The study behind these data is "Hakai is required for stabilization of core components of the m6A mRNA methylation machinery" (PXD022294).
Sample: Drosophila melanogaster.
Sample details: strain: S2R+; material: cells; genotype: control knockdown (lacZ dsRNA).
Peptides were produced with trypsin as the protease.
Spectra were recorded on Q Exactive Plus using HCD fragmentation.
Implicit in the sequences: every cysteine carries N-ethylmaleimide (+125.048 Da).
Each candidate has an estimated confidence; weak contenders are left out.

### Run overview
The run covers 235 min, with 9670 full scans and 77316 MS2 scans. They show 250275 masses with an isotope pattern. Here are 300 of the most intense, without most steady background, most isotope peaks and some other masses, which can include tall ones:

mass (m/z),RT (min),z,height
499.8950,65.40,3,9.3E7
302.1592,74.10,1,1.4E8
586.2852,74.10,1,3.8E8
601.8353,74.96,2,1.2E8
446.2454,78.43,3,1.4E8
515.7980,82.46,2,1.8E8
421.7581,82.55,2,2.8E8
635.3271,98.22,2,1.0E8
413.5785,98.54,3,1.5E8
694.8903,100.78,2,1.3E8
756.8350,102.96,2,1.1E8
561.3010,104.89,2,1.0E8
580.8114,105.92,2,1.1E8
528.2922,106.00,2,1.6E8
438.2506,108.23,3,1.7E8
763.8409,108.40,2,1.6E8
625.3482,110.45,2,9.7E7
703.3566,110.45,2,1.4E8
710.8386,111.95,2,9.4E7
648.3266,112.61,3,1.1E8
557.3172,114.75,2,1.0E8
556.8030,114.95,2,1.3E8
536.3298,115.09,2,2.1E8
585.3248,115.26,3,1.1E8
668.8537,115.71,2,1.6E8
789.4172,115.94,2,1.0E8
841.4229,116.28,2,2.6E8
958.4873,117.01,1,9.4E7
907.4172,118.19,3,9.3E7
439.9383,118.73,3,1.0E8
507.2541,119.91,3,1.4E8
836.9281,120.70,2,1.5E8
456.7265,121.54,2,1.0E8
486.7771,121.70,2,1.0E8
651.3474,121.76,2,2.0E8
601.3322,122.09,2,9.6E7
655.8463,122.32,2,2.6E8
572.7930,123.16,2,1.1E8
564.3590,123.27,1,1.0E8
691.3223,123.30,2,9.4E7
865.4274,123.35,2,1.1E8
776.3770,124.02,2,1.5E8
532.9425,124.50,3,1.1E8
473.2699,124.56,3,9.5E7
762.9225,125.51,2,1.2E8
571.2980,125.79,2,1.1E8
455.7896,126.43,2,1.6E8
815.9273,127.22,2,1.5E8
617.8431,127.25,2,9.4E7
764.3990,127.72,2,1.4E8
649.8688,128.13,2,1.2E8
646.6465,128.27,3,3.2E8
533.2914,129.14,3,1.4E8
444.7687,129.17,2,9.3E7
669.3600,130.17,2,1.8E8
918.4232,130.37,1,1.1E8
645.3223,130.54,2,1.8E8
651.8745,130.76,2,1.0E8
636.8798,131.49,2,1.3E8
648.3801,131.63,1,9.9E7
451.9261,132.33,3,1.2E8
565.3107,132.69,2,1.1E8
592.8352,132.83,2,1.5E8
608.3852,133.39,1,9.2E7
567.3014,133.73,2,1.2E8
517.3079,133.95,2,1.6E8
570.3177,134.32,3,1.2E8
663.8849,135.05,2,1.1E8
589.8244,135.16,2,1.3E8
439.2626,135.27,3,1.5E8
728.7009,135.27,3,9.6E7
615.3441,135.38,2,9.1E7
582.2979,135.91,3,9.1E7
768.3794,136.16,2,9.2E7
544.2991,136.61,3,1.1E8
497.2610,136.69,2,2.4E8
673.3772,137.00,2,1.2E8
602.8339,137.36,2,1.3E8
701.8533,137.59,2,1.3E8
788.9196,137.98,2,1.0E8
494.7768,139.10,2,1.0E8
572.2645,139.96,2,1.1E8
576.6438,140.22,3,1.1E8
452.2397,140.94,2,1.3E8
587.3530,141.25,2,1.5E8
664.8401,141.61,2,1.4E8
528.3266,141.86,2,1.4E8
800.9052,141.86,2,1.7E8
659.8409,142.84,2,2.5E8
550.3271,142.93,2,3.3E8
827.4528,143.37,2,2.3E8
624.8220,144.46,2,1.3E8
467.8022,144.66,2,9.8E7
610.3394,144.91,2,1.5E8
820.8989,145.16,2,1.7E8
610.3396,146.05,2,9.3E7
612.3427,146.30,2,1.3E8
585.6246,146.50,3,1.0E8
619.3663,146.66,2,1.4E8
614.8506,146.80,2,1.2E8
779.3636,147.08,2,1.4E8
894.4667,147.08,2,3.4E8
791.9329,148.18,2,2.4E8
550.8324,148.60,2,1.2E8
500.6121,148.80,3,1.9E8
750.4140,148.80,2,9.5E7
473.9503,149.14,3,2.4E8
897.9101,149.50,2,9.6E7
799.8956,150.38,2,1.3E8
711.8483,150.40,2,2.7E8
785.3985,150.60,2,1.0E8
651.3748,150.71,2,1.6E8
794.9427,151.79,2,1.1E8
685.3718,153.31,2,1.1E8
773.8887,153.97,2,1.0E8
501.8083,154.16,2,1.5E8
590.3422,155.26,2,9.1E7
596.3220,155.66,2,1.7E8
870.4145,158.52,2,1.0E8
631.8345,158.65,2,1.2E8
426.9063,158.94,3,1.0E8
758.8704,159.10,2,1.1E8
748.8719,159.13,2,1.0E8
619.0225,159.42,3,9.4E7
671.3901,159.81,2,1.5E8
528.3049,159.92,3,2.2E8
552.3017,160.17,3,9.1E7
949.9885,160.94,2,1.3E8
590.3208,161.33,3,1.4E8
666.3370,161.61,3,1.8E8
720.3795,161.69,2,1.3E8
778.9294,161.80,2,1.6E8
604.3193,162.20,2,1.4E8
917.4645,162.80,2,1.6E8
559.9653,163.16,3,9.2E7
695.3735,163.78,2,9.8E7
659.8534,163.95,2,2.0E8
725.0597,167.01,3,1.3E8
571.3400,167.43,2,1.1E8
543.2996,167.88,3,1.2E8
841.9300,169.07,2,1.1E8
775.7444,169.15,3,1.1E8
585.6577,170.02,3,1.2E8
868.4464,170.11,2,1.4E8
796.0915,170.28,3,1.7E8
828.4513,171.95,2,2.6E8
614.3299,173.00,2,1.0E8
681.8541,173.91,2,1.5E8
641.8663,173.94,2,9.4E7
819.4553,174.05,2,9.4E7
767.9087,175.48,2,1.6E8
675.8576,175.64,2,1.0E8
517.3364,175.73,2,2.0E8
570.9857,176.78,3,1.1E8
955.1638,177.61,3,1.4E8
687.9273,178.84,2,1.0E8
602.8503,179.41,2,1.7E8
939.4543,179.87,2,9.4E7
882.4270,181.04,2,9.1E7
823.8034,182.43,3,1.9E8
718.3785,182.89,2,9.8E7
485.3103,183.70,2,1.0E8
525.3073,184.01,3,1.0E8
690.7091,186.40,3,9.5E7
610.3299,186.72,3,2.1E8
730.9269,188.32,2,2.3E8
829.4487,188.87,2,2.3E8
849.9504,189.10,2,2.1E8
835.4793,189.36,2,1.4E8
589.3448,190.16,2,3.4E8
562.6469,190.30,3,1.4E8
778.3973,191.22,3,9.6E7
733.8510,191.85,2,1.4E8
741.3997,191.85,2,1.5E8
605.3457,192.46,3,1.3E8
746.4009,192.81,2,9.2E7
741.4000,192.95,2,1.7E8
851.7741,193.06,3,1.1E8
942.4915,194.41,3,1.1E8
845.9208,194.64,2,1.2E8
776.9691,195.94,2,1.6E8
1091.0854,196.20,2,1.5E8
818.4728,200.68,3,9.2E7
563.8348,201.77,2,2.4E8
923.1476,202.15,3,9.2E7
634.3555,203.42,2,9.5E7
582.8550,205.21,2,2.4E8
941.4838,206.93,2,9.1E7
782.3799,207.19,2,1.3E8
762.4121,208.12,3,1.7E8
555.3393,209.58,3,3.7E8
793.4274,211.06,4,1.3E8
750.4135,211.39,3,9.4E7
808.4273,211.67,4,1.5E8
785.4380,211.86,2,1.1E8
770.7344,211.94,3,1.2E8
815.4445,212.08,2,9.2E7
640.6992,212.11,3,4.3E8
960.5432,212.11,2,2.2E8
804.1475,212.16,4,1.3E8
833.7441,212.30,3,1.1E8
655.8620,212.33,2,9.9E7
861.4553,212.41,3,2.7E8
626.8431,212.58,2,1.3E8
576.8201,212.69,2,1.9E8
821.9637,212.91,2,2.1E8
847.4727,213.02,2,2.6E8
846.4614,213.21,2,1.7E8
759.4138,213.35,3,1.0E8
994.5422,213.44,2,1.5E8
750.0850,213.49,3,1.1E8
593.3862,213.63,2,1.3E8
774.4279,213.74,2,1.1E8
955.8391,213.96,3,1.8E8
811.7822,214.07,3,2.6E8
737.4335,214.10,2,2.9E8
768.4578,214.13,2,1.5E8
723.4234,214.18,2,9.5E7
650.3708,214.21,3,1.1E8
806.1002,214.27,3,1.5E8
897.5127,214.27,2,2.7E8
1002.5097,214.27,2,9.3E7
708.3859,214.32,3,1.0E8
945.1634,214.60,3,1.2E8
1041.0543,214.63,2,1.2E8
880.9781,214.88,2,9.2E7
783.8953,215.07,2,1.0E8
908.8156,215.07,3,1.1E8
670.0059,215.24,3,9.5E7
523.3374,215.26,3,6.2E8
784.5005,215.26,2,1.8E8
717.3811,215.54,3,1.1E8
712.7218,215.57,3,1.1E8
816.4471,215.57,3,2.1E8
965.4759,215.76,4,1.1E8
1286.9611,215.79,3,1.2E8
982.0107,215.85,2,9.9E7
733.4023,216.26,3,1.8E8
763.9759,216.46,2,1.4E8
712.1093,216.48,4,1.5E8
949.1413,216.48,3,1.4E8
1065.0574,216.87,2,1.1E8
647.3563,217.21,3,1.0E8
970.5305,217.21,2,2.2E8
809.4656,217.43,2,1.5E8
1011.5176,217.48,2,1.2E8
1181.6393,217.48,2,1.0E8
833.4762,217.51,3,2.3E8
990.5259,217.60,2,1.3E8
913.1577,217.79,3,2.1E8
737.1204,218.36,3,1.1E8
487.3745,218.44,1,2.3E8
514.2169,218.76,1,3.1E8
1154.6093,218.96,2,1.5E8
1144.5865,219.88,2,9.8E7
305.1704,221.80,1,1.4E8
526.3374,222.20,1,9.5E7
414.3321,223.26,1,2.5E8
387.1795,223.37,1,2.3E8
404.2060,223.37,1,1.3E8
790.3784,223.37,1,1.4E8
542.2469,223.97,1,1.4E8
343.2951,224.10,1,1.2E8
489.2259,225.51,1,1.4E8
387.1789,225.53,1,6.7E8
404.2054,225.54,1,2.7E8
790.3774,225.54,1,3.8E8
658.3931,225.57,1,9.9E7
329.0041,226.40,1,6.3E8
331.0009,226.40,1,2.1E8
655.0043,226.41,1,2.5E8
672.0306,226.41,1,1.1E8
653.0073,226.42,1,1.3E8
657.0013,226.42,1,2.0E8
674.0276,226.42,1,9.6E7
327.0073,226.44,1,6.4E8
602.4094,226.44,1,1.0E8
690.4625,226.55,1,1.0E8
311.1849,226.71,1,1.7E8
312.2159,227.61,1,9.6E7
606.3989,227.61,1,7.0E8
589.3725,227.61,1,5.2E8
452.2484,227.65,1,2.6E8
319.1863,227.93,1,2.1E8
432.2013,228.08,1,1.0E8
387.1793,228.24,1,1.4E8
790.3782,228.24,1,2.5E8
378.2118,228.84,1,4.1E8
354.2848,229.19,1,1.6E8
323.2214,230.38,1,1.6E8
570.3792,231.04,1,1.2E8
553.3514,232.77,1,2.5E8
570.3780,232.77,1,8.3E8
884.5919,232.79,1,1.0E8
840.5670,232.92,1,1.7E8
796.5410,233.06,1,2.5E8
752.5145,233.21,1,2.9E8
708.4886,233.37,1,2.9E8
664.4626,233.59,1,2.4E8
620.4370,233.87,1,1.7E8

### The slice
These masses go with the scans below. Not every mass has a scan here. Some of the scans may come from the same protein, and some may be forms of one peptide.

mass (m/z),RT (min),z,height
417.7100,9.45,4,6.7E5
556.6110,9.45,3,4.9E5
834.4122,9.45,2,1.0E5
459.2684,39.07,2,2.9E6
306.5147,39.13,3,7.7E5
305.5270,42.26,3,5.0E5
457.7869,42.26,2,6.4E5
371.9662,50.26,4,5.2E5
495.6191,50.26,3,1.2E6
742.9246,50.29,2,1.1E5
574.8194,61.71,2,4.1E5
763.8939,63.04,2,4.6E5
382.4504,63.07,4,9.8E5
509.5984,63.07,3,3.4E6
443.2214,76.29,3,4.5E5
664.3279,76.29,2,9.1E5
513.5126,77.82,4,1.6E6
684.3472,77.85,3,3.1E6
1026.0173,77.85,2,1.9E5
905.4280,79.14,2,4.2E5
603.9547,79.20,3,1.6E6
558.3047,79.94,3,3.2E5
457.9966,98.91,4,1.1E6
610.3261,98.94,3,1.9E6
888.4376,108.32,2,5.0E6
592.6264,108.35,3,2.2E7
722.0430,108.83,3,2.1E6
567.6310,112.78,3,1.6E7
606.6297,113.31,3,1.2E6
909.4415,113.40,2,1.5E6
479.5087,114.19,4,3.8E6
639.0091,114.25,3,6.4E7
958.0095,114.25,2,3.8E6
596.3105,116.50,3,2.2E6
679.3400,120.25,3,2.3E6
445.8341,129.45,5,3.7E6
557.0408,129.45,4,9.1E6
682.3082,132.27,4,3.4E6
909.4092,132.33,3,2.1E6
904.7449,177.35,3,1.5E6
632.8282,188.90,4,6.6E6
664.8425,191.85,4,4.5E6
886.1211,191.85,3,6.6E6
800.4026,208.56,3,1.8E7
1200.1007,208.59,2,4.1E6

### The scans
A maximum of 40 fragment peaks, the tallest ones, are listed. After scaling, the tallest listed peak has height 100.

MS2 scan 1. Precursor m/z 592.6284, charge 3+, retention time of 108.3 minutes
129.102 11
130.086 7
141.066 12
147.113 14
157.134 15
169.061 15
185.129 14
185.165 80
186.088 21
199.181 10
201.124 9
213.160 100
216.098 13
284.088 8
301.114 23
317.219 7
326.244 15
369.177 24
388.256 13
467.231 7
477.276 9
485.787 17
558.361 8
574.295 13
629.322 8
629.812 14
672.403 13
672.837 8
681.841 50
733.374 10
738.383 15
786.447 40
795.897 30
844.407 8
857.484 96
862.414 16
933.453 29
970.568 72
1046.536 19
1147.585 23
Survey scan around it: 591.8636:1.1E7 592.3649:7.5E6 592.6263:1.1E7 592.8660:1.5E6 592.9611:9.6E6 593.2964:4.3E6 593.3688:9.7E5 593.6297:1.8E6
Top candidate: ANDLSQTLAEEEEKAK (99%)
Annotated peaks: 147.113 y1 | 733.374 y6 | 862.414 y7 | 933.453 y8 | 467.231 y8²⁺ | 1046.536 y9 | 1147.585 y10 | 574.295 y10²⁺ | 681.841 y12²⁺ | 738.383 y13²⁺ | 795.897 y14²⁺ | 186.088 b2 | 301.114 b3 | 129.102 y1-H2O | 130.086 y1-NH3 | 201.124 y2-NH3 | 844.407 y7-H2O | 629.322 y11-H2O²⁺ | 629.812 y11-NH3²⁺ | 672.837 y12-H2O²⁺ | 169.061 b2-NH3 | 284.088 b3-NH3
Likely also present: VLIANNGIAAVK (2+, m/z 591.86): 213.160 b2 | 317.219 y3 | 326.244 b3 | 388.256 y4 | 558.361 y6 | 672.403 y7 | 786.447 y8 | 857.484 y9 | 970.568 y10

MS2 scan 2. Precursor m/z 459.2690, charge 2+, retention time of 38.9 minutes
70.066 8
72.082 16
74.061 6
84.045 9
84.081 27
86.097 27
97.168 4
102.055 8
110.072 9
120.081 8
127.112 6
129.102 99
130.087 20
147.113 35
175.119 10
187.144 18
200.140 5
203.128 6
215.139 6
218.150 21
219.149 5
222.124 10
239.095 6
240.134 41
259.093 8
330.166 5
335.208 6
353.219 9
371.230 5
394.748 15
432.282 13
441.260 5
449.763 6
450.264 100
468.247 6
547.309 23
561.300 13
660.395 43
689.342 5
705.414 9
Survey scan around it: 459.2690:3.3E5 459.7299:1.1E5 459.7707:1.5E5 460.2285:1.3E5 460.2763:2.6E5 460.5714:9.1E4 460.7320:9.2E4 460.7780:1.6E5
Top candidate: EKLDTLAK (99%)
Annotated peaks: 147.113 y1 | 218.150 y2 | 432.282 y4 | 547.309 y5 | 660.395 y6 | 394.748 y7²⁺ | 371.230 b3 | 129.102 y1-H2O | 130.087 y1-NH3 | 200.140 y2-H2O | 240.134 b2-H2O | 353.219 b3-H2O | 468.247 b4-H2O | 102.055 a1 | 450.264 precursor-H2O²⁺ | 187.144 int. TL-CO | 215.139 int. TL | 330.166 int. LDT | 74.061 imm. T | 84.045 imm. E-H2O | 84.081 imm. K-NH3 | 86.097 imm. L/I

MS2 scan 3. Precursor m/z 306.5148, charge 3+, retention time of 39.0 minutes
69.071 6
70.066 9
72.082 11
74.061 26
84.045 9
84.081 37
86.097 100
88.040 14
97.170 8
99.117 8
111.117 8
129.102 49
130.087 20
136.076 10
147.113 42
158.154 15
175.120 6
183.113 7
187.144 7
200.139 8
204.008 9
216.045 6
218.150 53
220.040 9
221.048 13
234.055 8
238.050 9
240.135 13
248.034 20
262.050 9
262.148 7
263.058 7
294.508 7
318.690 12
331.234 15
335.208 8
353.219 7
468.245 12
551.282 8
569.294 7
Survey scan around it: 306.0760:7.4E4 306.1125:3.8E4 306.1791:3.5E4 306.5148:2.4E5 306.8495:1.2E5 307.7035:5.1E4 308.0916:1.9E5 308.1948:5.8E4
Top candidate: EKLDTLAK (90%)
Annotated peaks: 147.113 y1 | 74.061 y1²⁺ | 218.150 y2 | 331.234 y3 | 129.102 y1-H2O | 130.087 y1-NH3 | 200.139 y2-H2O | 240.135 b2-H2O | 353.219 b3-H2O | 468.245 b4-H2O | 569.294 b5-H2O | 84.045 imm. E-H2O | 84.081 imm. K-NH3 | 86.097 imm. L/I | 88.040 imm. D

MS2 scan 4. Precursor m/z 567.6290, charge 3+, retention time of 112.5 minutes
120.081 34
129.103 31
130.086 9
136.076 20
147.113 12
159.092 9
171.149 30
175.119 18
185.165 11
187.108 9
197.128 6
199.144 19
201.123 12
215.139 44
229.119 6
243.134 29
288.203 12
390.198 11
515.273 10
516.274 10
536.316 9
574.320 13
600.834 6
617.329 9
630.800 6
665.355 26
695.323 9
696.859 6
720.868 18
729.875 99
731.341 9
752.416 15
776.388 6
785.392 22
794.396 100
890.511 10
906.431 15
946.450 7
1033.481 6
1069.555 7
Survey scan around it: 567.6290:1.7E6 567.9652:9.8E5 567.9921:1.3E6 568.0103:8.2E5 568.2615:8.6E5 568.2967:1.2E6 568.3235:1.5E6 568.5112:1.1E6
Top candidate: IEEEEERVLALGGEK (99%)
Annotated peaks: 147.113 y1 | 390.198 y4 | 574.320 y6 | 536.316 y10²⁺ | 600.834 y11²⁺ | 665.355 y12²⁺ | 729.875 y13²⁺ | 794.396 y14²⁺ | 243.134 b2 | 129.103 y1-H2O | 130.086 y1-NH3 | 720.868 y13-H2O²⁺ | 785.392 y14-H2O²⁺ | 215.139 a2

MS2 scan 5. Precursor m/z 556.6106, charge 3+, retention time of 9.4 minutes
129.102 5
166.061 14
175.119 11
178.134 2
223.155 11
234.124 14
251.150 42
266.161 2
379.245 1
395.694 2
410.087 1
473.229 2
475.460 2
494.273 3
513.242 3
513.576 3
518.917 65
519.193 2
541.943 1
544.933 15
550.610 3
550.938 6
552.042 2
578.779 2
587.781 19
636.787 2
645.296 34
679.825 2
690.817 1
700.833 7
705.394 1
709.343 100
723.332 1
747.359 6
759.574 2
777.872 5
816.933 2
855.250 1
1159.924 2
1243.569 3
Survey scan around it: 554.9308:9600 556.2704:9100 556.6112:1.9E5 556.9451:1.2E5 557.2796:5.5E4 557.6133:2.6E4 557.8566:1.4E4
Top candidate: LHKDQQQRQESDR (99%)
Annotated peaks: 175.119 y1 | 395.694 y6²⁺ | 587.781 y9²⁺ | 645.296 y10²⁺ | 709.343 y11²⁺ | 473.229 y11³⁺ | 777.872 y12²⁺ | 518.917 y12³⁺ | 251.150 b2 | 379.245 b3 | 494.273 b4 | 747.359 b12²⁺ | 578.779 y9-H2O²⁺ | 636.787 y10-NH3²⁺ | 700.833 y11-NH3²⁺ | 223.155 a2 | 550.610 precursor-H2O³⁺ | 550.938 precursor-NH3³⁺ | 266.161 int. HK

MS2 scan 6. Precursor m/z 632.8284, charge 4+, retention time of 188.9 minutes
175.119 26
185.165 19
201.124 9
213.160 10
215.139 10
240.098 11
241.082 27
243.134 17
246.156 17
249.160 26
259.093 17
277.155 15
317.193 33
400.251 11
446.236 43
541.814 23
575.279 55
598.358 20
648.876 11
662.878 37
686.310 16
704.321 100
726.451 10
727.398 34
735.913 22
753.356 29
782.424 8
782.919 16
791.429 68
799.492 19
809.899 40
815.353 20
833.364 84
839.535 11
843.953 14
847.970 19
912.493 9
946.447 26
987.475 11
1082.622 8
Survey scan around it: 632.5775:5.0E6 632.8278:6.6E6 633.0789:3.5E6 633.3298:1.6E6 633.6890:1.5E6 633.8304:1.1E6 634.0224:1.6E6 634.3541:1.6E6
Top candidate: KKLELNIQDLEEQLEEEEAAR with an M+1 precursor (99%)
Annotated peaks: 175.119 y1 | 246.156 y2 | 317.193 y3 | 446.236 y4 | 575.279 y5 | 704.321 y6 | 833.364 y7 | 946.447 y8 | 726.451 b6 | 839.535 b7 | 1082.622 b9 | 541.814 b9²⁺ | 598.358 b10²⁺ | 662.878 b11²⁺ | 727.398 b12²⁺ | 791.429 b13²⁺ | 847.970 b14²⁺ | 912.493 b15²⁺ | 686.310 y6-H2O | 815.353 y7-H2O | 782.424 b13-H2O²⁺ | 782.919 b13-NH3²⁺ | 215.139 int. LE-CO | 241.082 int. EE-H2O | 243.134 int. LE | 259.093 int. EE

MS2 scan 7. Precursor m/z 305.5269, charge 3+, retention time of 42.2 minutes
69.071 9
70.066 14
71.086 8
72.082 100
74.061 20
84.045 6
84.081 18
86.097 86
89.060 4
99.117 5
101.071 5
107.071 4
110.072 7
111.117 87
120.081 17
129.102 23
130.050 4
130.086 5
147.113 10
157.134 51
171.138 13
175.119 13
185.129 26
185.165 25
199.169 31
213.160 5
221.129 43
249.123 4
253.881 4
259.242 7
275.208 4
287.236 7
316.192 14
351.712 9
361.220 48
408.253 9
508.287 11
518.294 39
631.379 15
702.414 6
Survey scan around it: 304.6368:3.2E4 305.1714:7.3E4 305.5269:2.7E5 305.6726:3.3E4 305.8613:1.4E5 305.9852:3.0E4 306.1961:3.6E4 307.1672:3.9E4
Top candidate: VLALGGEKK (98%)
Annotated peaks: 147.113 y1 | 74.061 y1²⁺ | 275.208 y2 | 518.294 y5 | 631.379 y6 | 316.192 y6²⁺ | 702.414 y7 | 351.712 y7²⁺ | 408.253 y8²⁺ | 213.160 b2 | 129.102 y1-H2O | 130.086 y1-NH3 | 185.165 a2 | 157.134 int. LA-CO | 185.129 int. LA | 72.082 imm. V | 84.045 imm. E-H2O | 84.081 imm. K-NH3 | 86.097 imm. L/I

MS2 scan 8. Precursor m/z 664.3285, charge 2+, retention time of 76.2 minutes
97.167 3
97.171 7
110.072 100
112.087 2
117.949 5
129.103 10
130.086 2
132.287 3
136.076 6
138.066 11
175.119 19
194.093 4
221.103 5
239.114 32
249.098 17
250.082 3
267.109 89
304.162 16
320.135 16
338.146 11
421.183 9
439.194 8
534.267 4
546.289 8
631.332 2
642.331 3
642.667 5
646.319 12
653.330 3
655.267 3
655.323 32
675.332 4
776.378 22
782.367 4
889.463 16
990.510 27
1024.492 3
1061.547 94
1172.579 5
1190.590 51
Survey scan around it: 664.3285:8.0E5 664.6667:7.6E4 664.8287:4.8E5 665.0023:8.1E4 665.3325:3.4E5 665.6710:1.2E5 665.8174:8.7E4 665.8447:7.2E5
Top candidate: HEATITELEER (99%)
Annotated peaks: 175.119 y1 | 304.162 y2 | 546.289 y4 | 675.332 y5 | 776.378 y6 | 889.463 y7 | 990.510 y8 | 1061.547 y9 | 1190.590 y10 | 267.109 b2 | 338.146 b3 | 439.194 b4 | 653.330 b6 | 782.367 b7 | 1024.492 b9 | 1172.579 y10-H2O | 249.098 b2-H2O | 320.135 b3-H2O | 421.183 b4-H2O | 534.267 b5-H2O | 239.114 a2 | 655.323 precursor-H2O²⁺ | 110.072 imm. H | 112.087 imm. R-NH3

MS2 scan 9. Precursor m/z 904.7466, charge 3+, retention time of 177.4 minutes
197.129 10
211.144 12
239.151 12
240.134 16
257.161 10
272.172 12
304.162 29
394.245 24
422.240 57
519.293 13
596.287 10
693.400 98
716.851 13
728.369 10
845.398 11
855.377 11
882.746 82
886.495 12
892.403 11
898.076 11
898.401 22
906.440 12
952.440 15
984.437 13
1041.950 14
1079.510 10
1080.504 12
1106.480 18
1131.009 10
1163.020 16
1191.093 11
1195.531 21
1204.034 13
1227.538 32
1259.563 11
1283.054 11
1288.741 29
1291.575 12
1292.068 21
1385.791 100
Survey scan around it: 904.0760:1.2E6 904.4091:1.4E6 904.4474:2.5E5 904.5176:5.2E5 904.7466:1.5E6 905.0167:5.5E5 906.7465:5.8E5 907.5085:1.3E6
Top candidate: KQELEDMM(+15.99)QELETRIEEEEER with an M+2 precursor (45%); KQELEDM(+15.99)MQELETRIEEEEER with an M+2 precursor (40%)
Annotated peaks (best match): 304.162 y2 | 716.851 y11²⁺ | 845.398 y13²⁺ | 984.437 y15²⁺ | 1041.950 y16²⁺ | 1106.480 y17²⁺ | 1163.020 y18²⁺ | 1227.538 y19²⁺ | 1291.575 y20²⁺ | 257.161 b2 | 1204.034 b19²⁺ | 952.440 y15-CH4SO²⁺ | 1283.054 y20-NH3²⁺ | 239.151 b2-H2O | 240.134 b2-NH3 | 1131.009 b18-NH3²⁺ | 1195.531 b19-NH3²⁺ | 1259.563 b20-H2O²⁺ | 882.746 precursor-CH4SO³⁺ | 898.076 precursor-H2O³⁺ | 898.401 precursor-NH3³⁺ | 1292.068 y20²⁺ iso1

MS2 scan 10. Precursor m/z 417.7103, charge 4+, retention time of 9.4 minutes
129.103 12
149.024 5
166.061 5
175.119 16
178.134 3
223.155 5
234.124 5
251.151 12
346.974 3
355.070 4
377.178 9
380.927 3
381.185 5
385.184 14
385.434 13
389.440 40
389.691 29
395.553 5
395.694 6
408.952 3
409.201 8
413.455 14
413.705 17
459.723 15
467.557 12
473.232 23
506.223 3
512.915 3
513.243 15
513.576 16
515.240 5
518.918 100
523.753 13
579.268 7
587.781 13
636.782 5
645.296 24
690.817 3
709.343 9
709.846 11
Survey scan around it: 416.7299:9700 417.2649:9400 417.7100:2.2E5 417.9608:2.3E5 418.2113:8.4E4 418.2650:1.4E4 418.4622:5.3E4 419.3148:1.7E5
Same neutral mass as scan 5, at another charge and at about the same time. Shared peaks include that scan's b2, y1, y6²⁺, y9²⁺, y10²⁺, y11²⁺, y11³⁺ and y12³⁺.
Top candidate: LHKDQQQRQESDR (99%)
Annotated peaks: 175.119 y1 | 377.178 y3 | 506.223 y4 | 395.694 y6²⁺ | 459.723 y7²⁺ | 523.753 y8²⁺ | 587.781 y9²⁺ | 645.296 y10²⁺ | 709.343 y11²⁺ | 473.232 y11³⁺ | 518.918 y12³⁺ | 389.440 y12⁴⁺ | 251.151 b2 | 515.240 y8-NH3²⁺ | 579.268 y9-NH3²⁺ | 636.782 y10-NH3²⁺ | 223.155 a2 | 413.455 precursor-NH3⁴⁺ | 385.184 int. QQQ | 389.691 y12⁴⁺ iso1 | 413.705 precursor-NH3⁴⁺ iso1 | 709.846 y11²⁺ iso1

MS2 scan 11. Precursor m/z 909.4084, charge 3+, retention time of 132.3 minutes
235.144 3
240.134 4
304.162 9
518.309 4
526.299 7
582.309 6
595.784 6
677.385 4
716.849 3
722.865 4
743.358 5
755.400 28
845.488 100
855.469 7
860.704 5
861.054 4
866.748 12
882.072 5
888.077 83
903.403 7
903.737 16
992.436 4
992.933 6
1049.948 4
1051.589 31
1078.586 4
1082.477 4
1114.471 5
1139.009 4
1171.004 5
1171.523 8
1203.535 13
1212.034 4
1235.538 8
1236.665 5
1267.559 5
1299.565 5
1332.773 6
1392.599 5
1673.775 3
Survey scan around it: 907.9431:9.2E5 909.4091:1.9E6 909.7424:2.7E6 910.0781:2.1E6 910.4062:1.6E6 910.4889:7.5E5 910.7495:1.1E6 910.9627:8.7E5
Top candidate: KQELEDM(+15.99)M(+15.99)QELETRIEEEEER (90%)
Annotated peaks: 304.162 y2 | 595.784 y9²⁺ | 716.849 y11²⁺ | 992.436 y15²⁺ | 1049.948 y16²⁺ | 1114.471 y17²⁺ | 1171.004 y18²⁺ | 1235.538 y19²⁺ | 1299.565 y20²⁺ | 743.358 b6 | 1212.034 b19²⁺ | 1082.477 y17-CH4SO²⁺ | 1203.535 y19-CH4SO²⁺ | 240.134 b2-NH3 | 1139.009 b18-NH3²⁺ | 1267.559 b20-H2O²⁺ | 888.077 precursor-CH4SO³⁺ | 903.403 precursor-H2O³⁺ | 903.737 precursor-NH3³⁺ | 992.933 y15²⁺ iso1

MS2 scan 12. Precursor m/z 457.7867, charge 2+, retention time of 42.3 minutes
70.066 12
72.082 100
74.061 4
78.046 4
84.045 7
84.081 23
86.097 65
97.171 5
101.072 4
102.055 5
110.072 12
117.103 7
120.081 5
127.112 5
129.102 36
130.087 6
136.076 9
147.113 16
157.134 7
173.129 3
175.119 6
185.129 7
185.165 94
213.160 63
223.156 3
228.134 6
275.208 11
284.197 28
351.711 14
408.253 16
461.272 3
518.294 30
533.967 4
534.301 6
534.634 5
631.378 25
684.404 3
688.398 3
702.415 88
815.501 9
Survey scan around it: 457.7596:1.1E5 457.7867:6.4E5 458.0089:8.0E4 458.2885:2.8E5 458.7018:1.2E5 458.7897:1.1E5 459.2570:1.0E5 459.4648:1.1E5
The same neutral mass as scan 7, at another charge and at about the same time. Shared peaks include scan 7's b2, y1, y2, y5, y6, y7, y7²⁺ and y8²⁺.
Top candidate: VLALGGEKK (99%)
Annotated peaks: 147.113 y1 | 275.208 y2 | 461.272 y4 | 518.294 y5 | 631.378 y6 | 702.415 y7 | 351.711 y7²⁺ | 815.501 y8 | 408.253 y8²⁺ | 213.160 b2 | 284.197 b3 | 129.102 y1-H2O | 130.087 y1-NH3 | 684.404 y7-H2O | 185.165 a2 | 157.134 int. LA-CO | 185.129 int. LA | 228.134 int. LGG | 72.082 imm. V | 84.045 imm. E-H2O | 84.081 imm. K-NH3 | 86.097 imm. L/I | 102.055 imm. E

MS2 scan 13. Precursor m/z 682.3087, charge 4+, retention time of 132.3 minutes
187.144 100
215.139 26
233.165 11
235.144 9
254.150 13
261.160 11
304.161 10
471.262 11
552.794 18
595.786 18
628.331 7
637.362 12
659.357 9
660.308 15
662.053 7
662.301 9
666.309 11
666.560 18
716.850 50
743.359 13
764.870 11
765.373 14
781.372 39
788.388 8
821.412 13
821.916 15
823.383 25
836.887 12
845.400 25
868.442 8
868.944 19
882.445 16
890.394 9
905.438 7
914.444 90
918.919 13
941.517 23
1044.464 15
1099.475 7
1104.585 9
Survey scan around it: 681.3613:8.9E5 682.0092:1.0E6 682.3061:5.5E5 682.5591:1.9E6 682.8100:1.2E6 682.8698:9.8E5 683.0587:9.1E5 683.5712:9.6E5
Same neutral mass as scan 11, in a different charge state and at about the same time. The peaks in common include that scan's b6, y2, y9²⁺ and y11²⁺.
Top candidate: KQELEDM(+15.99)M(+15.99)QELETRIEEEEER (90%)
Annotated peaks: 304.161 y2 | 595.786 y9²⁺ | 660.308 y10²⁺ | 716.850 y11²⁺ | 781.372 y12²⁺ | 845.400 y13²⁺ | 918.919 y14²⁺ | 628.331 b5 | 743.359 b6 | 890.394 b7 | 836.887 y13-NH3²⁺ | 666.309 precursor-CH4SO⁴⁺ | 666.560 precursor-CH4SO⁴⁺ iso1

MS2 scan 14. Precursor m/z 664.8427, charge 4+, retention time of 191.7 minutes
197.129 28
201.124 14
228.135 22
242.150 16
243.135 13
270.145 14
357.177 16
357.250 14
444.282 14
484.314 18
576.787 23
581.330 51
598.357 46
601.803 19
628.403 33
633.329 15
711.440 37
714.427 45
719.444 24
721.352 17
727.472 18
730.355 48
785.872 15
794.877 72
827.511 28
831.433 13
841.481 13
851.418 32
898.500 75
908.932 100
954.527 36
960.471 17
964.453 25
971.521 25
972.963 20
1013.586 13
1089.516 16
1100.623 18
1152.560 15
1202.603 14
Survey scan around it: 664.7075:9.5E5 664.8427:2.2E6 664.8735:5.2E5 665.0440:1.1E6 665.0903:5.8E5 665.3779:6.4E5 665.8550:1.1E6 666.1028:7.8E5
Top candidate: KLELNIQDLEEQLEEEEAARQK with an M+1 precursor (99%)
Annotated peaks: 831.433 y7 | 960.471 y8 | 1089.516 y9 | 1202.603 y10 | 601.803 y10²⁺ | 730.355 y12²⁺ | 794.877 y13²⁺ | 851.418 y14²⁺ | 908.932 y15²⁺ | 972.963 y16²⁺ | 484.314 b4 | 598.357 b5 | 711.440 b6 | 954.527 b8 | 721.352 y12-H2O²⁺ | 785.872 y13-H2O²⁺ | 964.453 y16-NH3²⁺ | 581.330 b5-NH3 | 228.135 int. LN | 242.150 int. IQ | 243.135 int. LE | 357.177 int. ELN

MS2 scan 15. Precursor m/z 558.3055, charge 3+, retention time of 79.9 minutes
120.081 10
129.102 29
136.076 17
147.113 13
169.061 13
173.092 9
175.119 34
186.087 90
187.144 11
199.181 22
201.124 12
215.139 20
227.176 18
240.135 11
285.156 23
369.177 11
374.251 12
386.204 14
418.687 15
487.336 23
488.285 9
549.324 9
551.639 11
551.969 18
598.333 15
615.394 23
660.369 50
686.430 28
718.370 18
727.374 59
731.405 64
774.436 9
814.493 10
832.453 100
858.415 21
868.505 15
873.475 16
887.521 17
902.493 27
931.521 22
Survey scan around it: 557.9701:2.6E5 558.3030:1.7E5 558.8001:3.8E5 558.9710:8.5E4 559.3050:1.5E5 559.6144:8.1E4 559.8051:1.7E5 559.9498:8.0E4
Top candidate: RVQVDEMQAQLAKR with an M+1 precursor (99%)
Annotated peaks: 175.119 y1 | 374.251 y3 | 487.336 y4 | 615.394 y5 | 686.430 y6 | 814.493 y7 | 598.333 b5 | 727.374 b6 | 858.415 b7 | 120.081 b2-NH3²⁺ | 551.969 precursor-H2O³⁺

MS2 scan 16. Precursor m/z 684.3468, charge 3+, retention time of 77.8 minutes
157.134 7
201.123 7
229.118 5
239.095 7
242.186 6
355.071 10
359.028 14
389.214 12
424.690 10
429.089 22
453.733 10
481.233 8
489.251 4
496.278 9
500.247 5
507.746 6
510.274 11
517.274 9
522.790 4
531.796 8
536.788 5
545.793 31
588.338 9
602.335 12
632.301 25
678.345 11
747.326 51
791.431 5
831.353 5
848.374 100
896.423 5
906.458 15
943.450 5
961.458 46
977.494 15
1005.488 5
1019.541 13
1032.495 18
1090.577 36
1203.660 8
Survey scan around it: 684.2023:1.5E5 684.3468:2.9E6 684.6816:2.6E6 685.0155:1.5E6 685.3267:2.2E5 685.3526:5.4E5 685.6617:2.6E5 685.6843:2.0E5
Top candidate: IKKYEEDLALTDDQNQK (99%)
Annotated peaks: 389.214 y3 | 517.274 y4 | 632.301 y5 | 747.326 y6 | 848.374 y7 | 424.690 y7²⁺ | 961.458 y8 | 481.233 y8²⁺ | 1032.495 y9 | 242.186 b2 | 791.431 b6 | 906.458 b7 | 453.733 b7²⁺ | 1019.541 b8 | 510.274 b8²⁺ | 1090.577 b9 | 545.793 b9²⁺ | 1203.660 b10 | 602.335 b10²⁺ | 500.247 y4-NH3 | 831.353 y7-NH3 | 943.450 y8-H2O | 507.746 y9-H2O²⁺ | 896.423 y15-H2O²⁺ | 536.788 b9-H2O²⁺ | 678.345 precursor-H2O³⁺ | 201.123 int. DL-CO | 229.118 int. DL

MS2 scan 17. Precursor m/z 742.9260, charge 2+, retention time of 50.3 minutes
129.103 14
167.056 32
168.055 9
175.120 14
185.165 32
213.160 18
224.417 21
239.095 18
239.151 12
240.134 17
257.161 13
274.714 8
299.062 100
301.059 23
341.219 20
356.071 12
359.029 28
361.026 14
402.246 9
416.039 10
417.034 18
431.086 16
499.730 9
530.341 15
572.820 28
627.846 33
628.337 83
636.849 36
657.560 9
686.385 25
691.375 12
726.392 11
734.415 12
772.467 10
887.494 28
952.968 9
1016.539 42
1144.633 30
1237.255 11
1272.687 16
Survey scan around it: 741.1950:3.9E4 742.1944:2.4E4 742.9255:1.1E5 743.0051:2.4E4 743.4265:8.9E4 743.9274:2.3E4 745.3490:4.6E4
Top candidate: LVQKEDELKQVR (99%)
Annotated peaks: 175.120 y1 | 402.246 y3 | 530.341 y4 | 772.467 y6 | 887.494 y7 | 1016.539 y8 | 1144.633 y9 | 572.820 y9²⁺ | 1272.687 y10 | 636.849 y10²⁺ | 686.385 y11²⁺ | 213.160 b2 | 341.219 b3 | 257.161 y2-NH3 | 627.846 y10-H2O²⁺ | 628.337 y10-NH3²⁺ | 185.165 a2 | 734.415 precursor-NH3²⁺

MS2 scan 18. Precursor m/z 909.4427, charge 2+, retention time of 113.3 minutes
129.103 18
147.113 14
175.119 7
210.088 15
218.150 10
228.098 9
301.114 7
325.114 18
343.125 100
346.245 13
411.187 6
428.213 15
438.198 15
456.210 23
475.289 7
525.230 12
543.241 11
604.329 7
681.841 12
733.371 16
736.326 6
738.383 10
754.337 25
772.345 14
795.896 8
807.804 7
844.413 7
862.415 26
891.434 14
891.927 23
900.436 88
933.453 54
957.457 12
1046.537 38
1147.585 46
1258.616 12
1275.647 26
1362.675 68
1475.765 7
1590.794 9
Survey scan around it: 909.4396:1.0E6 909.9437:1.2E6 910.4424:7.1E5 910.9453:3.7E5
Against scan 1, the neutral mass is about 42.01 Da heavier. Recurring here: scan 1's y6, y7, y8, y9, y10, y12²⁺, y13²⁺ and y14²⁺. Moved by the same mass: scan 1's b2 to 228.098, b3 to 343.125.
Top candidate: (+42.01)-ANDLSQTLAEEEEKAK (80%)
Annotated peaks: 147.113 y1 | 218.150 y2 | 346.245 y3 | 475.289 y4 | 604.329 y5 | 733.371 y6 | 862.415 y7 | 933.453 y8 | 1046.537 y9 | 1147.585 y10 | 1275.647 y11 | 1362.675 y12 | 681.841 y12²⁺ | 1475.765 y13 | 738.383 y13²⁺ | 1590.794 y14 | 795.896 y14²⁺ | 228.098 b2 | 343.125 b3 | 456.210 b4 | 543.241 b5 | 772.345 b7 | 129.103 y1-H2O | 844.413 y7-H2O | 1258.616 y11-NH3 | 210.088 b2-H2O | 325.114 b3-H2O | 438.198 b4-H2O | 525.230 b5-H2O | 754.337 b7-H2O | 428.213 a4 | 900.436 precursor-H2O²⁺

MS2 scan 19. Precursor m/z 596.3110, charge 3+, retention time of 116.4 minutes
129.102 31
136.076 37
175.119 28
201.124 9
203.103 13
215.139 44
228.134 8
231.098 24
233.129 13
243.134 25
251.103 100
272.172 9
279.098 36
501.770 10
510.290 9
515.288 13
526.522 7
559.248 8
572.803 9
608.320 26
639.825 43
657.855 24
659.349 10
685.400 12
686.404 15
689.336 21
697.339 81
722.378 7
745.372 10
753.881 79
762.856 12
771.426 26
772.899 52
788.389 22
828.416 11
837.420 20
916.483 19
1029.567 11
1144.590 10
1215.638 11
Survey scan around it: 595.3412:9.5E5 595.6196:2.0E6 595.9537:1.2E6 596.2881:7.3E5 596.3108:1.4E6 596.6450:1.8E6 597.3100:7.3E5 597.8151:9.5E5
Top candidate: IETEVADLKEQLNER (99%)
Annotated peaks: 175.119 y1 | 659.349 y5 | 788.389 y6 | 916.483 y7 | 1029.567 y8 | 515.288 y8²⁺ | 1144.590 y9 | 572.803 y9²⁺ | 1215.638 y10 | 608.320 y10²⁺ | 657.855 y11²⁺ | 722.378 y12²⁺ | 772.899 y13²⁺ | 837.420 y14²⁺ | 243.134 b2 | 828.416 y14-H2O²⁺ | 215.139 a2

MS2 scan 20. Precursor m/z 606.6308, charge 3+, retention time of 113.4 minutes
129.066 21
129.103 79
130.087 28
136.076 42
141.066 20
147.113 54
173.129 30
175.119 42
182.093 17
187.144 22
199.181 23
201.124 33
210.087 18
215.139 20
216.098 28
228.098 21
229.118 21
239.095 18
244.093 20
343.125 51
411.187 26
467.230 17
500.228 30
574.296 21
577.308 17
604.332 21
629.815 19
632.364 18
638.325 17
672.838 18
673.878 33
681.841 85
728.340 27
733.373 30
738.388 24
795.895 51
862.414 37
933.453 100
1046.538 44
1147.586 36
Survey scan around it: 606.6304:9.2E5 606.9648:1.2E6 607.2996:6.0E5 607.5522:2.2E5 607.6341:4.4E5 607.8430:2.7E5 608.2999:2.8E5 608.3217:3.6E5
Against scan 1, the neutral mass is about 42.01 Da heavier. The peaks in common include that scan's y8, y8²⁺, y9, y10, y10²⁺, y12²⁺, y13²⁺ and y14²⁺. Shifted by that mass: that scan's b2 to 228.098, b3 to 343.125.
Top candidate: (+42.01)-ANDLSQTLAEEEEKAK (80%)
Annotated peaks: 147.113 y1 | 604.332 y5 | 733.373 y6 | 862.414 y7 | 933.453 y8 | 467.230 y8²⁺ | 1046.538 y9 | 1147.586 y10 | 574.296 y10²⁺ | 638.325 y11²⁺ | 681.841 y12²⁺ | 738.388 y13²⁺ | 795.895 y14²⁺ | 228.098 b2 | 343.125 b3 | 129.103 y1-H2O | 130.087 y1-NH3 | 201.124 y2-NH3 | 629.815 y11-NH3²⁺ | 672.838 y12-H2O²⁺ | 210.087 b2-H2O | 187.144 int. TL-CO | 215.139 int. TL | 216.098 int. SQ | 229.118 int. DL

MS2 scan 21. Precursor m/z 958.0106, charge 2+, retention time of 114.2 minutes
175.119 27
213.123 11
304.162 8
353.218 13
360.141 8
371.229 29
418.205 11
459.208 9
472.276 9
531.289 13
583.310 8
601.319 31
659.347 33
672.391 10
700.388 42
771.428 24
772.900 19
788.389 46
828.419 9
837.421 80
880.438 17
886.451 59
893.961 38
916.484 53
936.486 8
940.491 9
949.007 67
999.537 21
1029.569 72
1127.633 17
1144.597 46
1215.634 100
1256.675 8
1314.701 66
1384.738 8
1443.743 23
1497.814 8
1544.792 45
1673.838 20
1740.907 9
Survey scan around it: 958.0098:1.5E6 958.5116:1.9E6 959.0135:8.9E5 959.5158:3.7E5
Relative to scan 19, the neutral mass is about 128.10 Da heavier. Shared peaks include scan 19's y5, y6, y7, y8, y9, y10, y13²⁺ and y14²⁺. Moved by the same mass: that scan's b2 to 371.229 (b3 here).
Top candidate: KIETEVADLKEQLNER (99%)
Annotated peaks: 175.119 y1 | 304.162 y2 | 418.205 y3 | 531.289 y4 | 659.347 y5 | 788.389 y6 | 916.484 y7 | 1029.569 y8 | 1144.597 y9 | 1215.634 y10 | 1314.701 y11 | 1443.743 y12 | 1544.792 y13 | 772.900 y13²⁺ | 1673.838 y14 | 837.421 y14²⁺ | 893.961 y15²⁺ | 371.229 b3 | 472.276 b4 | 601.319 b5 | 700.388 b6 | 771.428 b7 | 886.451 b8 | 999.537 b9 | 1127.633 b10 | 1256.675 b11 | 1384.738 b12 | 1497.814 b13 | 1740.907 b15 | 828.419 y14-H2O²⁺ | 353.218 b3-H2O | 583.310 b5-H2O | 672.391 a6 | 949.007 precursor-H2O²⁺ | 360.141 int. ETE | 459.208 int. ETEV

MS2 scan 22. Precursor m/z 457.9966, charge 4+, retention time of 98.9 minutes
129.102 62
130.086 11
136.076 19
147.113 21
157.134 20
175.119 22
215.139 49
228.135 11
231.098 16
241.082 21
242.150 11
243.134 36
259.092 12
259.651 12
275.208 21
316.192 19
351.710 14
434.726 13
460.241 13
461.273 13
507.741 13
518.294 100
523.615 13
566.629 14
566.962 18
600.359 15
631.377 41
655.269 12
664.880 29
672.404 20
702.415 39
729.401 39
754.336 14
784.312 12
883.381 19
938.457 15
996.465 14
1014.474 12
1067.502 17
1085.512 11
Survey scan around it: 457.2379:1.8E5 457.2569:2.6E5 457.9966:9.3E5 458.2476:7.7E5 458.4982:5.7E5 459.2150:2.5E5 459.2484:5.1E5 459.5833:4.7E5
Relative to scan 4, the neutral mass is about 128.09 Da heavier. The peaks in common include that scan's b2 and y1. Shifted by that mass, divided by the ion's charge: that scan's y4 to 518.294 (y5 here), y6 to 702.415 (y7 here), y10²⁺ to 600.359 (y11²⁺ here), y11²⁺ to 664.880 (y12²⁺ here), y12²⁺ to 729.401 (y13²⁺ here).
Top candidate: IEEEEERVLALGGEKK (99%)
Annotated peaks: 147.113 y1 | 275.208 y2 | 461.273 y4 | 518.294 y5 | 259.651 y5²⁺ | 631.377 y6 | 316.192 y6²⁺ | 702.415 y7 | 351.710 y7²⁺ | 600.359 y11²⁺ | 664.880 y12²⁺ | 729.401 y13²⁺ | 243.134 b2 | 1014.474 b8 | 507.741 b8²⁺ | 129.102 y1-H2O | 130.086 y1-NH3 | 996.465 b8-H2O | 215.139 a2 | 228.135 int. LGG | 231.098 int. EE-CO | 241.082 int. EE-H2O | 242.150 int. ALG | 259.092 int. EE

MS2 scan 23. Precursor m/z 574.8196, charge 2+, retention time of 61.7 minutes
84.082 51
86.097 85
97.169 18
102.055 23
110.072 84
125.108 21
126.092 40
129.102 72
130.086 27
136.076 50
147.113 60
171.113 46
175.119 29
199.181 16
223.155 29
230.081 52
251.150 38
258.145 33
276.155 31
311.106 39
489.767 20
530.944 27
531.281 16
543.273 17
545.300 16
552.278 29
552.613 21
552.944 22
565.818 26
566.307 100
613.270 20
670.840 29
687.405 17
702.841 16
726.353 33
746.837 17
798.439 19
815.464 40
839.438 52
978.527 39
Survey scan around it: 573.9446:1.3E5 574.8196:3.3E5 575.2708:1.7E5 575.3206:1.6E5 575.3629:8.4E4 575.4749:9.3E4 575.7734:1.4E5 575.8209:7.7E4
Top candidate: (+42.01)-KYQQALVEK (90%)
Annotated peaks: 147.113 y1 | 276.155 y2 | 687.405 y6 | 815.464 y7 | 978.527 y8 | 489.767 y8²⁺ | 171.113 b1 | 129.102 y1-H2O | 130.086 y1-NH3 | 258.145 y2-H2O | 798.439 y7-NH3 | 565.818 precursor-H2O²⁺ | 566.307 precursor-NH3²⁺ | 84.082 imm. K-NH3 | 86.097 imm. L/I | 102.055 imm. E | 136.076 imm. Y

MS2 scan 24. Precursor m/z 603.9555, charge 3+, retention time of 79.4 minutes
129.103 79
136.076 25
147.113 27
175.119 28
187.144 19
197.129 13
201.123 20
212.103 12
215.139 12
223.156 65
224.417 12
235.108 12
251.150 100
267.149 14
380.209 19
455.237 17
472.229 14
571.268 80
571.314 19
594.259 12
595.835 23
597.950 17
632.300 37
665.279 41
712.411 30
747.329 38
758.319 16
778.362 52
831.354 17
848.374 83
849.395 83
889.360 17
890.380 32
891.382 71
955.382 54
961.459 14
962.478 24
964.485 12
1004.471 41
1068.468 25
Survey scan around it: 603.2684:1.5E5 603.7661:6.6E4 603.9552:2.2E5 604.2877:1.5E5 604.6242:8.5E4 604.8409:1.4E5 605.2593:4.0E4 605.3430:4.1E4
Relative to scan 16, this peptide measures about 241.17 Da lighter. The peaks in common include scan 16's y5, y6, y7 and y8. Shifted by that mass: that scan's b7 to 665.279 (b5 here), b8 to 778.362 (b6 here), b9 to 849.395 (b7 here), b10 to 962.478 (b8 here).
Top candidate: KYEEDLALTDDQNQK (99%)
Annotated peaks: 147.113 y1 | 632.300 y5 | 747.329 y6 | 848.374 y7 | 961.459 y8 | 665.279 b5 | 778.362 b6 | 849.395 b7 | 962.478 b8 | 129.103 y1-H2O | 831.354 y7-NH3 | 472.229 y8-H2O²⁺ | 597.950 precursor-H2O³⁺ | 136.076 imm. Y

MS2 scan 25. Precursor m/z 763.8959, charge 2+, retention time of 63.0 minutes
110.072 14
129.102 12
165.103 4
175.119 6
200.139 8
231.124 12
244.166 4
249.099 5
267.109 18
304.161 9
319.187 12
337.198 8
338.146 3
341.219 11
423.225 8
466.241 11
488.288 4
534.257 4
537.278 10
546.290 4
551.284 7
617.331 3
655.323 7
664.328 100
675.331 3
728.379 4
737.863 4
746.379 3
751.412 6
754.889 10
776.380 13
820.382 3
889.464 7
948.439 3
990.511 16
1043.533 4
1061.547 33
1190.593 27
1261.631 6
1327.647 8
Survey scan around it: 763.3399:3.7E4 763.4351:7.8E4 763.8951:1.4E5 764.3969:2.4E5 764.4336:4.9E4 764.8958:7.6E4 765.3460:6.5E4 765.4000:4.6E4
Relative to scan 8, the neutral mass is about 199.13 Da heavier. Recurring here: scan 8's y2, y4, y5, y6, y7, y8, y9 and y10. Moved by the same mass: scan 8's b2 to 466.241 (b4 here), b3 to 537.278 (b5 here).
Top candidate: AKHEATITELEER (99%)
Annotated peaks: 175.119 y1 | 304.161 y2 | 546.290 y4 | 675.331 y5 | 776.380 y6 | 889.464 y7 | 990.511 y8 | 1061.547 y9 | 1190.593 y10 | 1327.647 y11 | 664.328 y11²⁺ | 728.379 y12²⁺ | 200.139 b2 | 337.198 b3 | 466.241 b4 | 537.278 b5 | 751.412 b7 | 1043.533 y9-H2O | 655.323 y11-H2O²⁺ | 319.187 b3-H2O | 754.889 precursor-H2O²⁺ | 249.099 int. HE-H2O | 267.109 int. HE | 338.146 int. HEA | 110.072 imm. H

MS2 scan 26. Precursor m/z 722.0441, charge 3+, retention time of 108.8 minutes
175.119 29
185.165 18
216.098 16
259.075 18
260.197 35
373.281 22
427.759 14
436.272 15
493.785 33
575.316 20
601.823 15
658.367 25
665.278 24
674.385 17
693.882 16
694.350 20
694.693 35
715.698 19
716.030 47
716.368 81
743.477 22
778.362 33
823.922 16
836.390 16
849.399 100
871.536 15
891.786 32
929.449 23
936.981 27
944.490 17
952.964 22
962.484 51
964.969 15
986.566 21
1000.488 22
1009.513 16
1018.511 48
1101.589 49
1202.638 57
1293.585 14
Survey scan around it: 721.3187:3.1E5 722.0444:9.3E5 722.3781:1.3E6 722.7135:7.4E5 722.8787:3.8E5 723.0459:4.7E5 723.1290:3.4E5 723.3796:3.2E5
Compared with scan 24, the neutral mass is about 354.27 Da heavier. Recurring here: that scan's b5, b6, b7 and b8. Moved by the same mass: that scan's y5 to 986.566 (y8 here), y6 to 1101.589 (y9 here), y7 to 1202.638 (y10 here).
Top candidate: KYEEDLALTDDQNQKLLK (99%)
Annotated peaks: 260.197 y2 | 373.281 y3 | 743.477 y6 | 871.536 y7 | 436.272 y7²⁺ | 986.566 y8 | 493.785 y8²⁺ | 1101.589 y9 | 1202.638 y10 | 601.823 y10²⁺ | 658.367 y11²⁺ | 693.882 y12²⁺ | 936.981 y16²⁺ | 1018.511 y17²⁺ | 665.278 b5 | 778.362 b6 | 849.399 b7 | 962.484 b8 | 1293.585 b11 | 952.964 b16²⁺ | 1009.513 b17²⁺ | 427.759 y7-NH3²⁺ | 716.368 precursor-NH3³⁺

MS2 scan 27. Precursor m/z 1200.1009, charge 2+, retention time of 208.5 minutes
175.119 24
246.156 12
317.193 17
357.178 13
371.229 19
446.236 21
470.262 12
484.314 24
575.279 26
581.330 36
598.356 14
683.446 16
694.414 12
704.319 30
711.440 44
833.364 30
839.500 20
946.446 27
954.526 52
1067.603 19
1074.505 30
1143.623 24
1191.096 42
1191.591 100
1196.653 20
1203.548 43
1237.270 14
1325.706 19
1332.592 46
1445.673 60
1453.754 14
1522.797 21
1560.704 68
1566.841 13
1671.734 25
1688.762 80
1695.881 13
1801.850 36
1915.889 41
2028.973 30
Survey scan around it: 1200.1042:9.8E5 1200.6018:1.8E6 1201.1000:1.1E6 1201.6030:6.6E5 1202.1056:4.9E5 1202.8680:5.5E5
Top candidate: KLELNIQDLEEQLEEEEAAR (99%)
Annotated peaks: 175.119 y1 | 246.156 y2 | 317.193 y3 | 446.236 y4 | 575.279 y5 | 704.319 y6 | 833.364 y7 | 946.446 y8 | 1074.505 y9 | 1203.548 y10 | 1332.592 y11 | 1445.673 y12 | 1560.704 y13 | 1688.762 y14 | 1801.850 y15 | 1915.889 y16 | 2028.973 y17 | 371.229 b3 | 484.314 b4 | 598.356 b5 | 711.440 b6 | 839.500 b7 | 954.526 b8 | 1067.603 b9 | 1196.653 b10 | 1325.706 b11 | 1453.754 b12 | 1566.841 b13 | 1695.881 b14 | 1671.734 y14-NH3 | 581.330 b5-NH3 | 694.414 b6-NH3 | 683.446 a6 | 1191.096 precursor-H2O²⁺ | 1191.591 precursor-NH3²⁺ | 357.178 int. ELN | 470.262 int. LELN

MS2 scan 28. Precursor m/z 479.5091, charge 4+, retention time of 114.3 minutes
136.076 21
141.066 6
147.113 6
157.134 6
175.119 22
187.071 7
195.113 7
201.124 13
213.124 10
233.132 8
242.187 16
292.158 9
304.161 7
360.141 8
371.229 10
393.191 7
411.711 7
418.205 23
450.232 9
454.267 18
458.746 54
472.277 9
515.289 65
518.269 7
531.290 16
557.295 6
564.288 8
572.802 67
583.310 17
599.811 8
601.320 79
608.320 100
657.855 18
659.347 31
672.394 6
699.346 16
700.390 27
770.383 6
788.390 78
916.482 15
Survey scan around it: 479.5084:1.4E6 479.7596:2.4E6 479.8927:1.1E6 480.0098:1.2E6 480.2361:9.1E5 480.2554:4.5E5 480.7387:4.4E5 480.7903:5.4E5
Same neutral mass as scan 21, at another charge and at about the same time. Shared peaks include that scan's b6, y1, y2, y3, y4, y5, y6 and y7.
Top candidate: KIETEVADLKEQLNER (99%)
Annotated peaks: 175.119 y1 | 304.161 y2 | 418.205 y3 | 531.290 y4 | 659.347 y5 | 788.390 y6 | 916.482 y7 | 458.746 y7²⁺ | 515.289 y8²⁺ | 572.802 y9²⁺ | 608.320 y10²⁺ | 657.855 y11²⁺ | 242.187 b2 | 371.229 b3 | 472.277 b4 | 601.320 b5 | 700.390 b6 | 770.383 y6-H2O | 450.232 y7-NH3²⁺ | 564.288 y9-NH3²⁺ | 599.811 y10-NH3²⁺ | 454.267 b4-H2O | 583.310 b5-H2O | 292.158 b5-H2O²⁺ | 672.394 a6 | 187.071 int. AD | 360.141 int. ETE

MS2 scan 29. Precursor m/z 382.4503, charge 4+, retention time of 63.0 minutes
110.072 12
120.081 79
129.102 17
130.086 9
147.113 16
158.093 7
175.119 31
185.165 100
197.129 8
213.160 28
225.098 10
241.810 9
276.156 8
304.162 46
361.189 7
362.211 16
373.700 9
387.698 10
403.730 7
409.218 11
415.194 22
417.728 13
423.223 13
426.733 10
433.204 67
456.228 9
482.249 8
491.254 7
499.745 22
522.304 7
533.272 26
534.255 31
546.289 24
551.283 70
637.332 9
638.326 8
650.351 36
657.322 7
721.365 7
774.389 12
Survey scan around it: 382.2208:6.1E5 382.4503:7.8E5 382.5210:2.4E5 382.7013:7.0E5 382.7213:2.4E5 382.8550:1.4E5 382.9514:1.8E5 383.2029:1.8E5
Same neutral mass as scan 25, at another charge and at about the same time. Recurring here: that scan's y1, y2 and y4.
Top candidate: AKHEATITELEER (99%)
Annotated peaks: 175.119 y1 | 304.162 y2 | 433.204 y3 | 546.289 y4 | 638.326 b6 | 426.733 b8²⁺ | 491.254 b9²⁺ | 158.093 y1-NH3 | 415.194 y3-H2O | 657.322 y5-H2O | 417.728 b8-H2O²⁺ | 482.249 b9-H2O²⁺ | 110.072 imm. H

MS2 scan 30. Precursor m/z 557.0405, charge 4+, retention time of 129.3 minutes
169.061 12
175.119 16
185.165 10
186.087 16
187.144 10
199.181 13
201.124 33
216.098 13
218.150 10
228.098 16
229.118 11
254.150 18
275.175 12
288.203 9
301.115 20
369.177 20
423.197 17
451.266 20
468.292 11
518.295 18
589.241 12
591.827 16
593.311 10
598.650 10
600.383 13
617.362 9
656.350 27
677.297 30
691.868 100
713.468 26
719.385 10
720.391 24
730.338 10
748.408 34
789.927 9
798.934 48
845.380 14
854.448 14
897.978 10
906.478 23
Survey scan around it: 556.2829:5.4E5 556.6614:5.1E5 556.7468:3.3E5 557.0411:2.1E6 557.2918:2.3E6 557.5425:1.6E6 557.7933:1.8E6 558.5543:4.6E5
Against scan 1, this peptide measures about 449.27 Da heavier. The peaks in common include that scan's b2 and b3. Shifted by that mass, divided by the ion's charge: scan 1's y8²⁺ to 691.868 (y12²⁺ here), y10²⁺ to 798.934 (y14²⁺ here), y12²⁺ to 906.478 (y16²⁺ here).
Top candidate: ANDLSQTLAEEEEKAKHLAK (99%)
Annotated peaks: 218.150 y2 | 468.292 y4 | 591.827 y10²⁺ | 656.350 y11²⁺ | 691.868 y12²⁺ | 748.408 y13²⁺ | 798.934 y14²⁺ | 906.478 y16²⁺ | 186.087 b2 | 301.115 b3 | 730.338 b7 | 201.124 y2-NH3 | 451.266 y4-NH3 | 789.927 y14-H2O²⁺ | 854.448 y15-NH3²⁺ | 169.061 b2-NH3 | 216.098 int. SQ | 229.118 int. DL

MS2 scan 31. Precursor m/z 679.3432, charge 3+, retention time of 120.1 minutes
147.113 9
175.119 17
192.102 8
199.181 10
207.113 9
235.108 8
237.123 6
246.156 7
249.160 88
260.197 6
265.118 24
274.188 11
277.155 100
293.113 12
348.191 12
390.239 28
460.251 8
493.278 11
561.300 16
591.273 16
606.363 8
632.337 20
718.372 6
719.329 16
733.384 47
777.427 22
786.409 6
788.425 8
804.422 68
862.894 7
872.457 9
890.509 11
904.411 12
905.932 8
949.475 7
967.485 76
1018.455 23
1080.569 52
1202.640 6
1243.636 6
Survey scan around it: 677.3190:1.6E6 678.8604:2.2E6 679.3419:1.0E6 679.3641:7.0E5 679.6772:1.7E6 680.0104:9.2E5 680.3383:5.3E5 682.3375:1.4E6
Top candidate: YEEDLALTDDQNQKLLK (90%)
Annotated peaks: 147.113 y1 | 260.197 y2 | 1202.640 y10 | 872.457 y15²⁺ | 293.113 b2 | 265.118 a2

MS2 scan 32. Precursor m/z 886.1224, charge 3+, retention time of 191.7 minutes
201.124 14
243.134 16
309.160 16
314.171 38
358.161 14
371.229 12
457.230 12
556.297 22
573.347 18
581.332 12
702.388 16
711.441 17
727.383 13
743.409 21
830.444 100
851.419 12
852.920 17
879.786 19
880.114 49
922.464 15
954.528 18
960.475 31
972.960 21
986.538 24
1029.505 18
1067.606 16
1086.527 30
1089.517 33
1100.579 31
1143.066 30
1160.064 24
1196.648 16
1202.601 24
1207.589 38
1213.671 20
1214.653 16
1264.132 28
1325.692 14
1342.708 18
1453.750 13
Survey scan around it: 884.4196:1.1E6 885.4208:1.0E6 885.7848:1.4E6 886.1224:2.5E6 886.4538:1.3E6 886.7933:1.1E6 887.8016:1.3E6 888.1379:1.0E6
Top candidate: KLELNIQDLEEQLEEEEAARQK with an M+1 precursor (99%)
Annotated peaks: 573.347 y5 | 702.388 y6 | 960.475 y8 | 1089.517 y9 | 1202.601 y10 | 851.419 y14²⁺ | 972.960 y16²⁺ | 1029.505 y17²⁺ | 1086.527 y18²⁺ | 1143.066 y19²⁺ | 1207.589 y20²⁺ | 1264.132 y21²⁺ | 371.229 b3 | 711.441 b6 | 954.528 b8 | 1067.606 b9 | 1196.648 b10 | 1325.692 b11 | 1453.750 b12 | 727.383 b12²⁺ | 581.332 b5-NH3 | 879.786 precursor-H2O³⁺ | 880.114 precursor-NH3³⁺ | 243.134 int. LE | 358.161 int. DLE

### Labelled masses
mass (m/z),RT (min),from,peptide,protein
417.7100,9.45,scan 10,LHKDQQQRQESDR,zip
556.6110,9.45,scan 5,LHKDQQQRQESDR,zip
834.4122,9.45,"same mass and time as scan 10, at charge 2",LHKDQQQRQESDR,zip
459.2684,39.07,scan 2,EKLDTLAK,zip
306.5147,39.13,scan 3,EKLDTLAK,zip
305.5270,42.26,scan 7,VLALGGEKK,zip
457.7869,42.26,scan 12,VLALGGEKK,zip
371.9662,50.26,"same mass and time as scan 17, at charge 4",LVQKEDELKQVR,zip
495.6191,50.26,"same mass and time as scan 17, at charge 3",LVQKEDELKQVR,zip
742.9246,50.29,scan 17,LVQKEDELKQVR,zip
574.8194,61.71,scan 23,(+42.01)-KYQQALVEK,zip
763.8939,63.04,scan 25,AKHEATITELEER,zip
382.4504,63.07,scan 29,AKHEATITELEER,zip
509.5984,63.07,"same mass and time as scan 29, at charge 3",AKHEATITELEER,zip
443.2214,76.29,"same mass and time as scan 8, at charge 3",HEATITELEER,zip
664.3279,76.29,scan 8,HEATITELEER,zip
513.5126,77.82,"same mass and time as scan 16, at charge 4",IKKYEEDLALTDDQNQK,zip
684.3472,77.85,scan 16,IKKYEEDLALTDDQNQK,zip
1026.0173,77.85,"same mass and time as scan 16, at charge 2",IKKYEEDLALTDDQNQK,zip
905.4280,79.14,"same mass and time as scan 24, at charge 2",KYEEDLALTDDQNQK,zip
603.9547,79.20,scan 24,KYEEDLALTDDQNQK,zip
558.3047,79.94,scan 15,RVQVDEMQAQLAKR with an M+1 precursor,zip
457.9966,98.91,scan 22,IEEEEERVLALGGEKK,zip
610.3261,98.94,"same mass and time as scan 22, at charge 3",IEEEEERVLALGGEKK,zip
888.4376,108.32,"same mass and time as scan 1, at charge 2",ANDLSQTLAEEEEKAK,zip
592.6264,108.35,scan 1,ANDLSQTLAEEEEKAK,zip
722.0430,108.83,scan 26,KYEEDLALTDDQNQKLLK,zip
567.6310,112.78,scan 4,IEEEEERVLALGGEK,zip
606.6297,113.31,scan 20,(+42.01)-ANDLSQTLAEEEEKAK (uncertain),"zip, if the peptide is right"
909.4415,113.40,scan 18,(+42.01)-ANDLSQTLAEEEEKAK (uncertain),"zip, if the peptide is right"
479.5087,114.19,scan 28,KIETEVADLKEQLNER,zip
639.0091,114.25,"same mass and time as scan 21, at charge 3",KIETEVADLKEQLNER,zip
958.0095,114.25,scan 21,KIETEVADLKEQLNER,zip
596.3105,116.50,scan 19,IETEVADLKEQLNER,zip
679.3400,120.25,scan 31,YEEDLALTDDQNQKLLK,zip
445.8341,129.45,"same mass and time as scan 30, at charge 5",ANDLSQTLAEEEEKAKHLAK,zip
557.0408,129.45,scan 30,ANDLSQTLAEEEEKAKHLAK,zip
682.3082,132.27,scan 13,KQELEDM(+15.99)M(+15.99)QELETRIEEEEER,zip
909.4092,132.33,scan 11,KQELEDM(+15.99)M(+15.99)QELETRIEEEEER,zip
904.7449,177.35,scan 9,KQELEDMM(+15.99)QELETRIEEEEER with an M+2 precursor (site uncertain),zip
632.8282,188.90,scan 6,KKLELNIQDLEEQLEEEEAAR with an M+1 precursor,zip
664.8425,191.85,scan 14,KLELNIQDLEEQLEEEEAARQK with an M+1 precursor,zip
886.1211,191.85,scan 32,KLELNIQDLEEQLEEEEAARQK with an M+1 precursor,zip
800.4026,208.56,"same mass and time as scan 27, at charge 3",KLELNIQDLEEQLEEEEAAR,zip
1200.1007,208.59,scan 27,KLELNIQDLEEQLEEEEAAR,zip

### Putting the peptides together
- Scans 1, 2, 3, 4, 5, 6, 7, 8, 9, 10, 11, 12, 13, 14, 15, 16, 17, 19, 21, 22, 23, 24, 25, 26, 27, 28, 29, 30, 31 and 32: 22 peptides of Myosin heavy chain, non-muscle (zip, Q99323). These scans cover residues 938-957, 965-973, 1001-1052, 1064-1083, 1092-1111, 1114-1139 and 1143-1172 of its 2057 residues. Scans 18 and 20 may belong here too.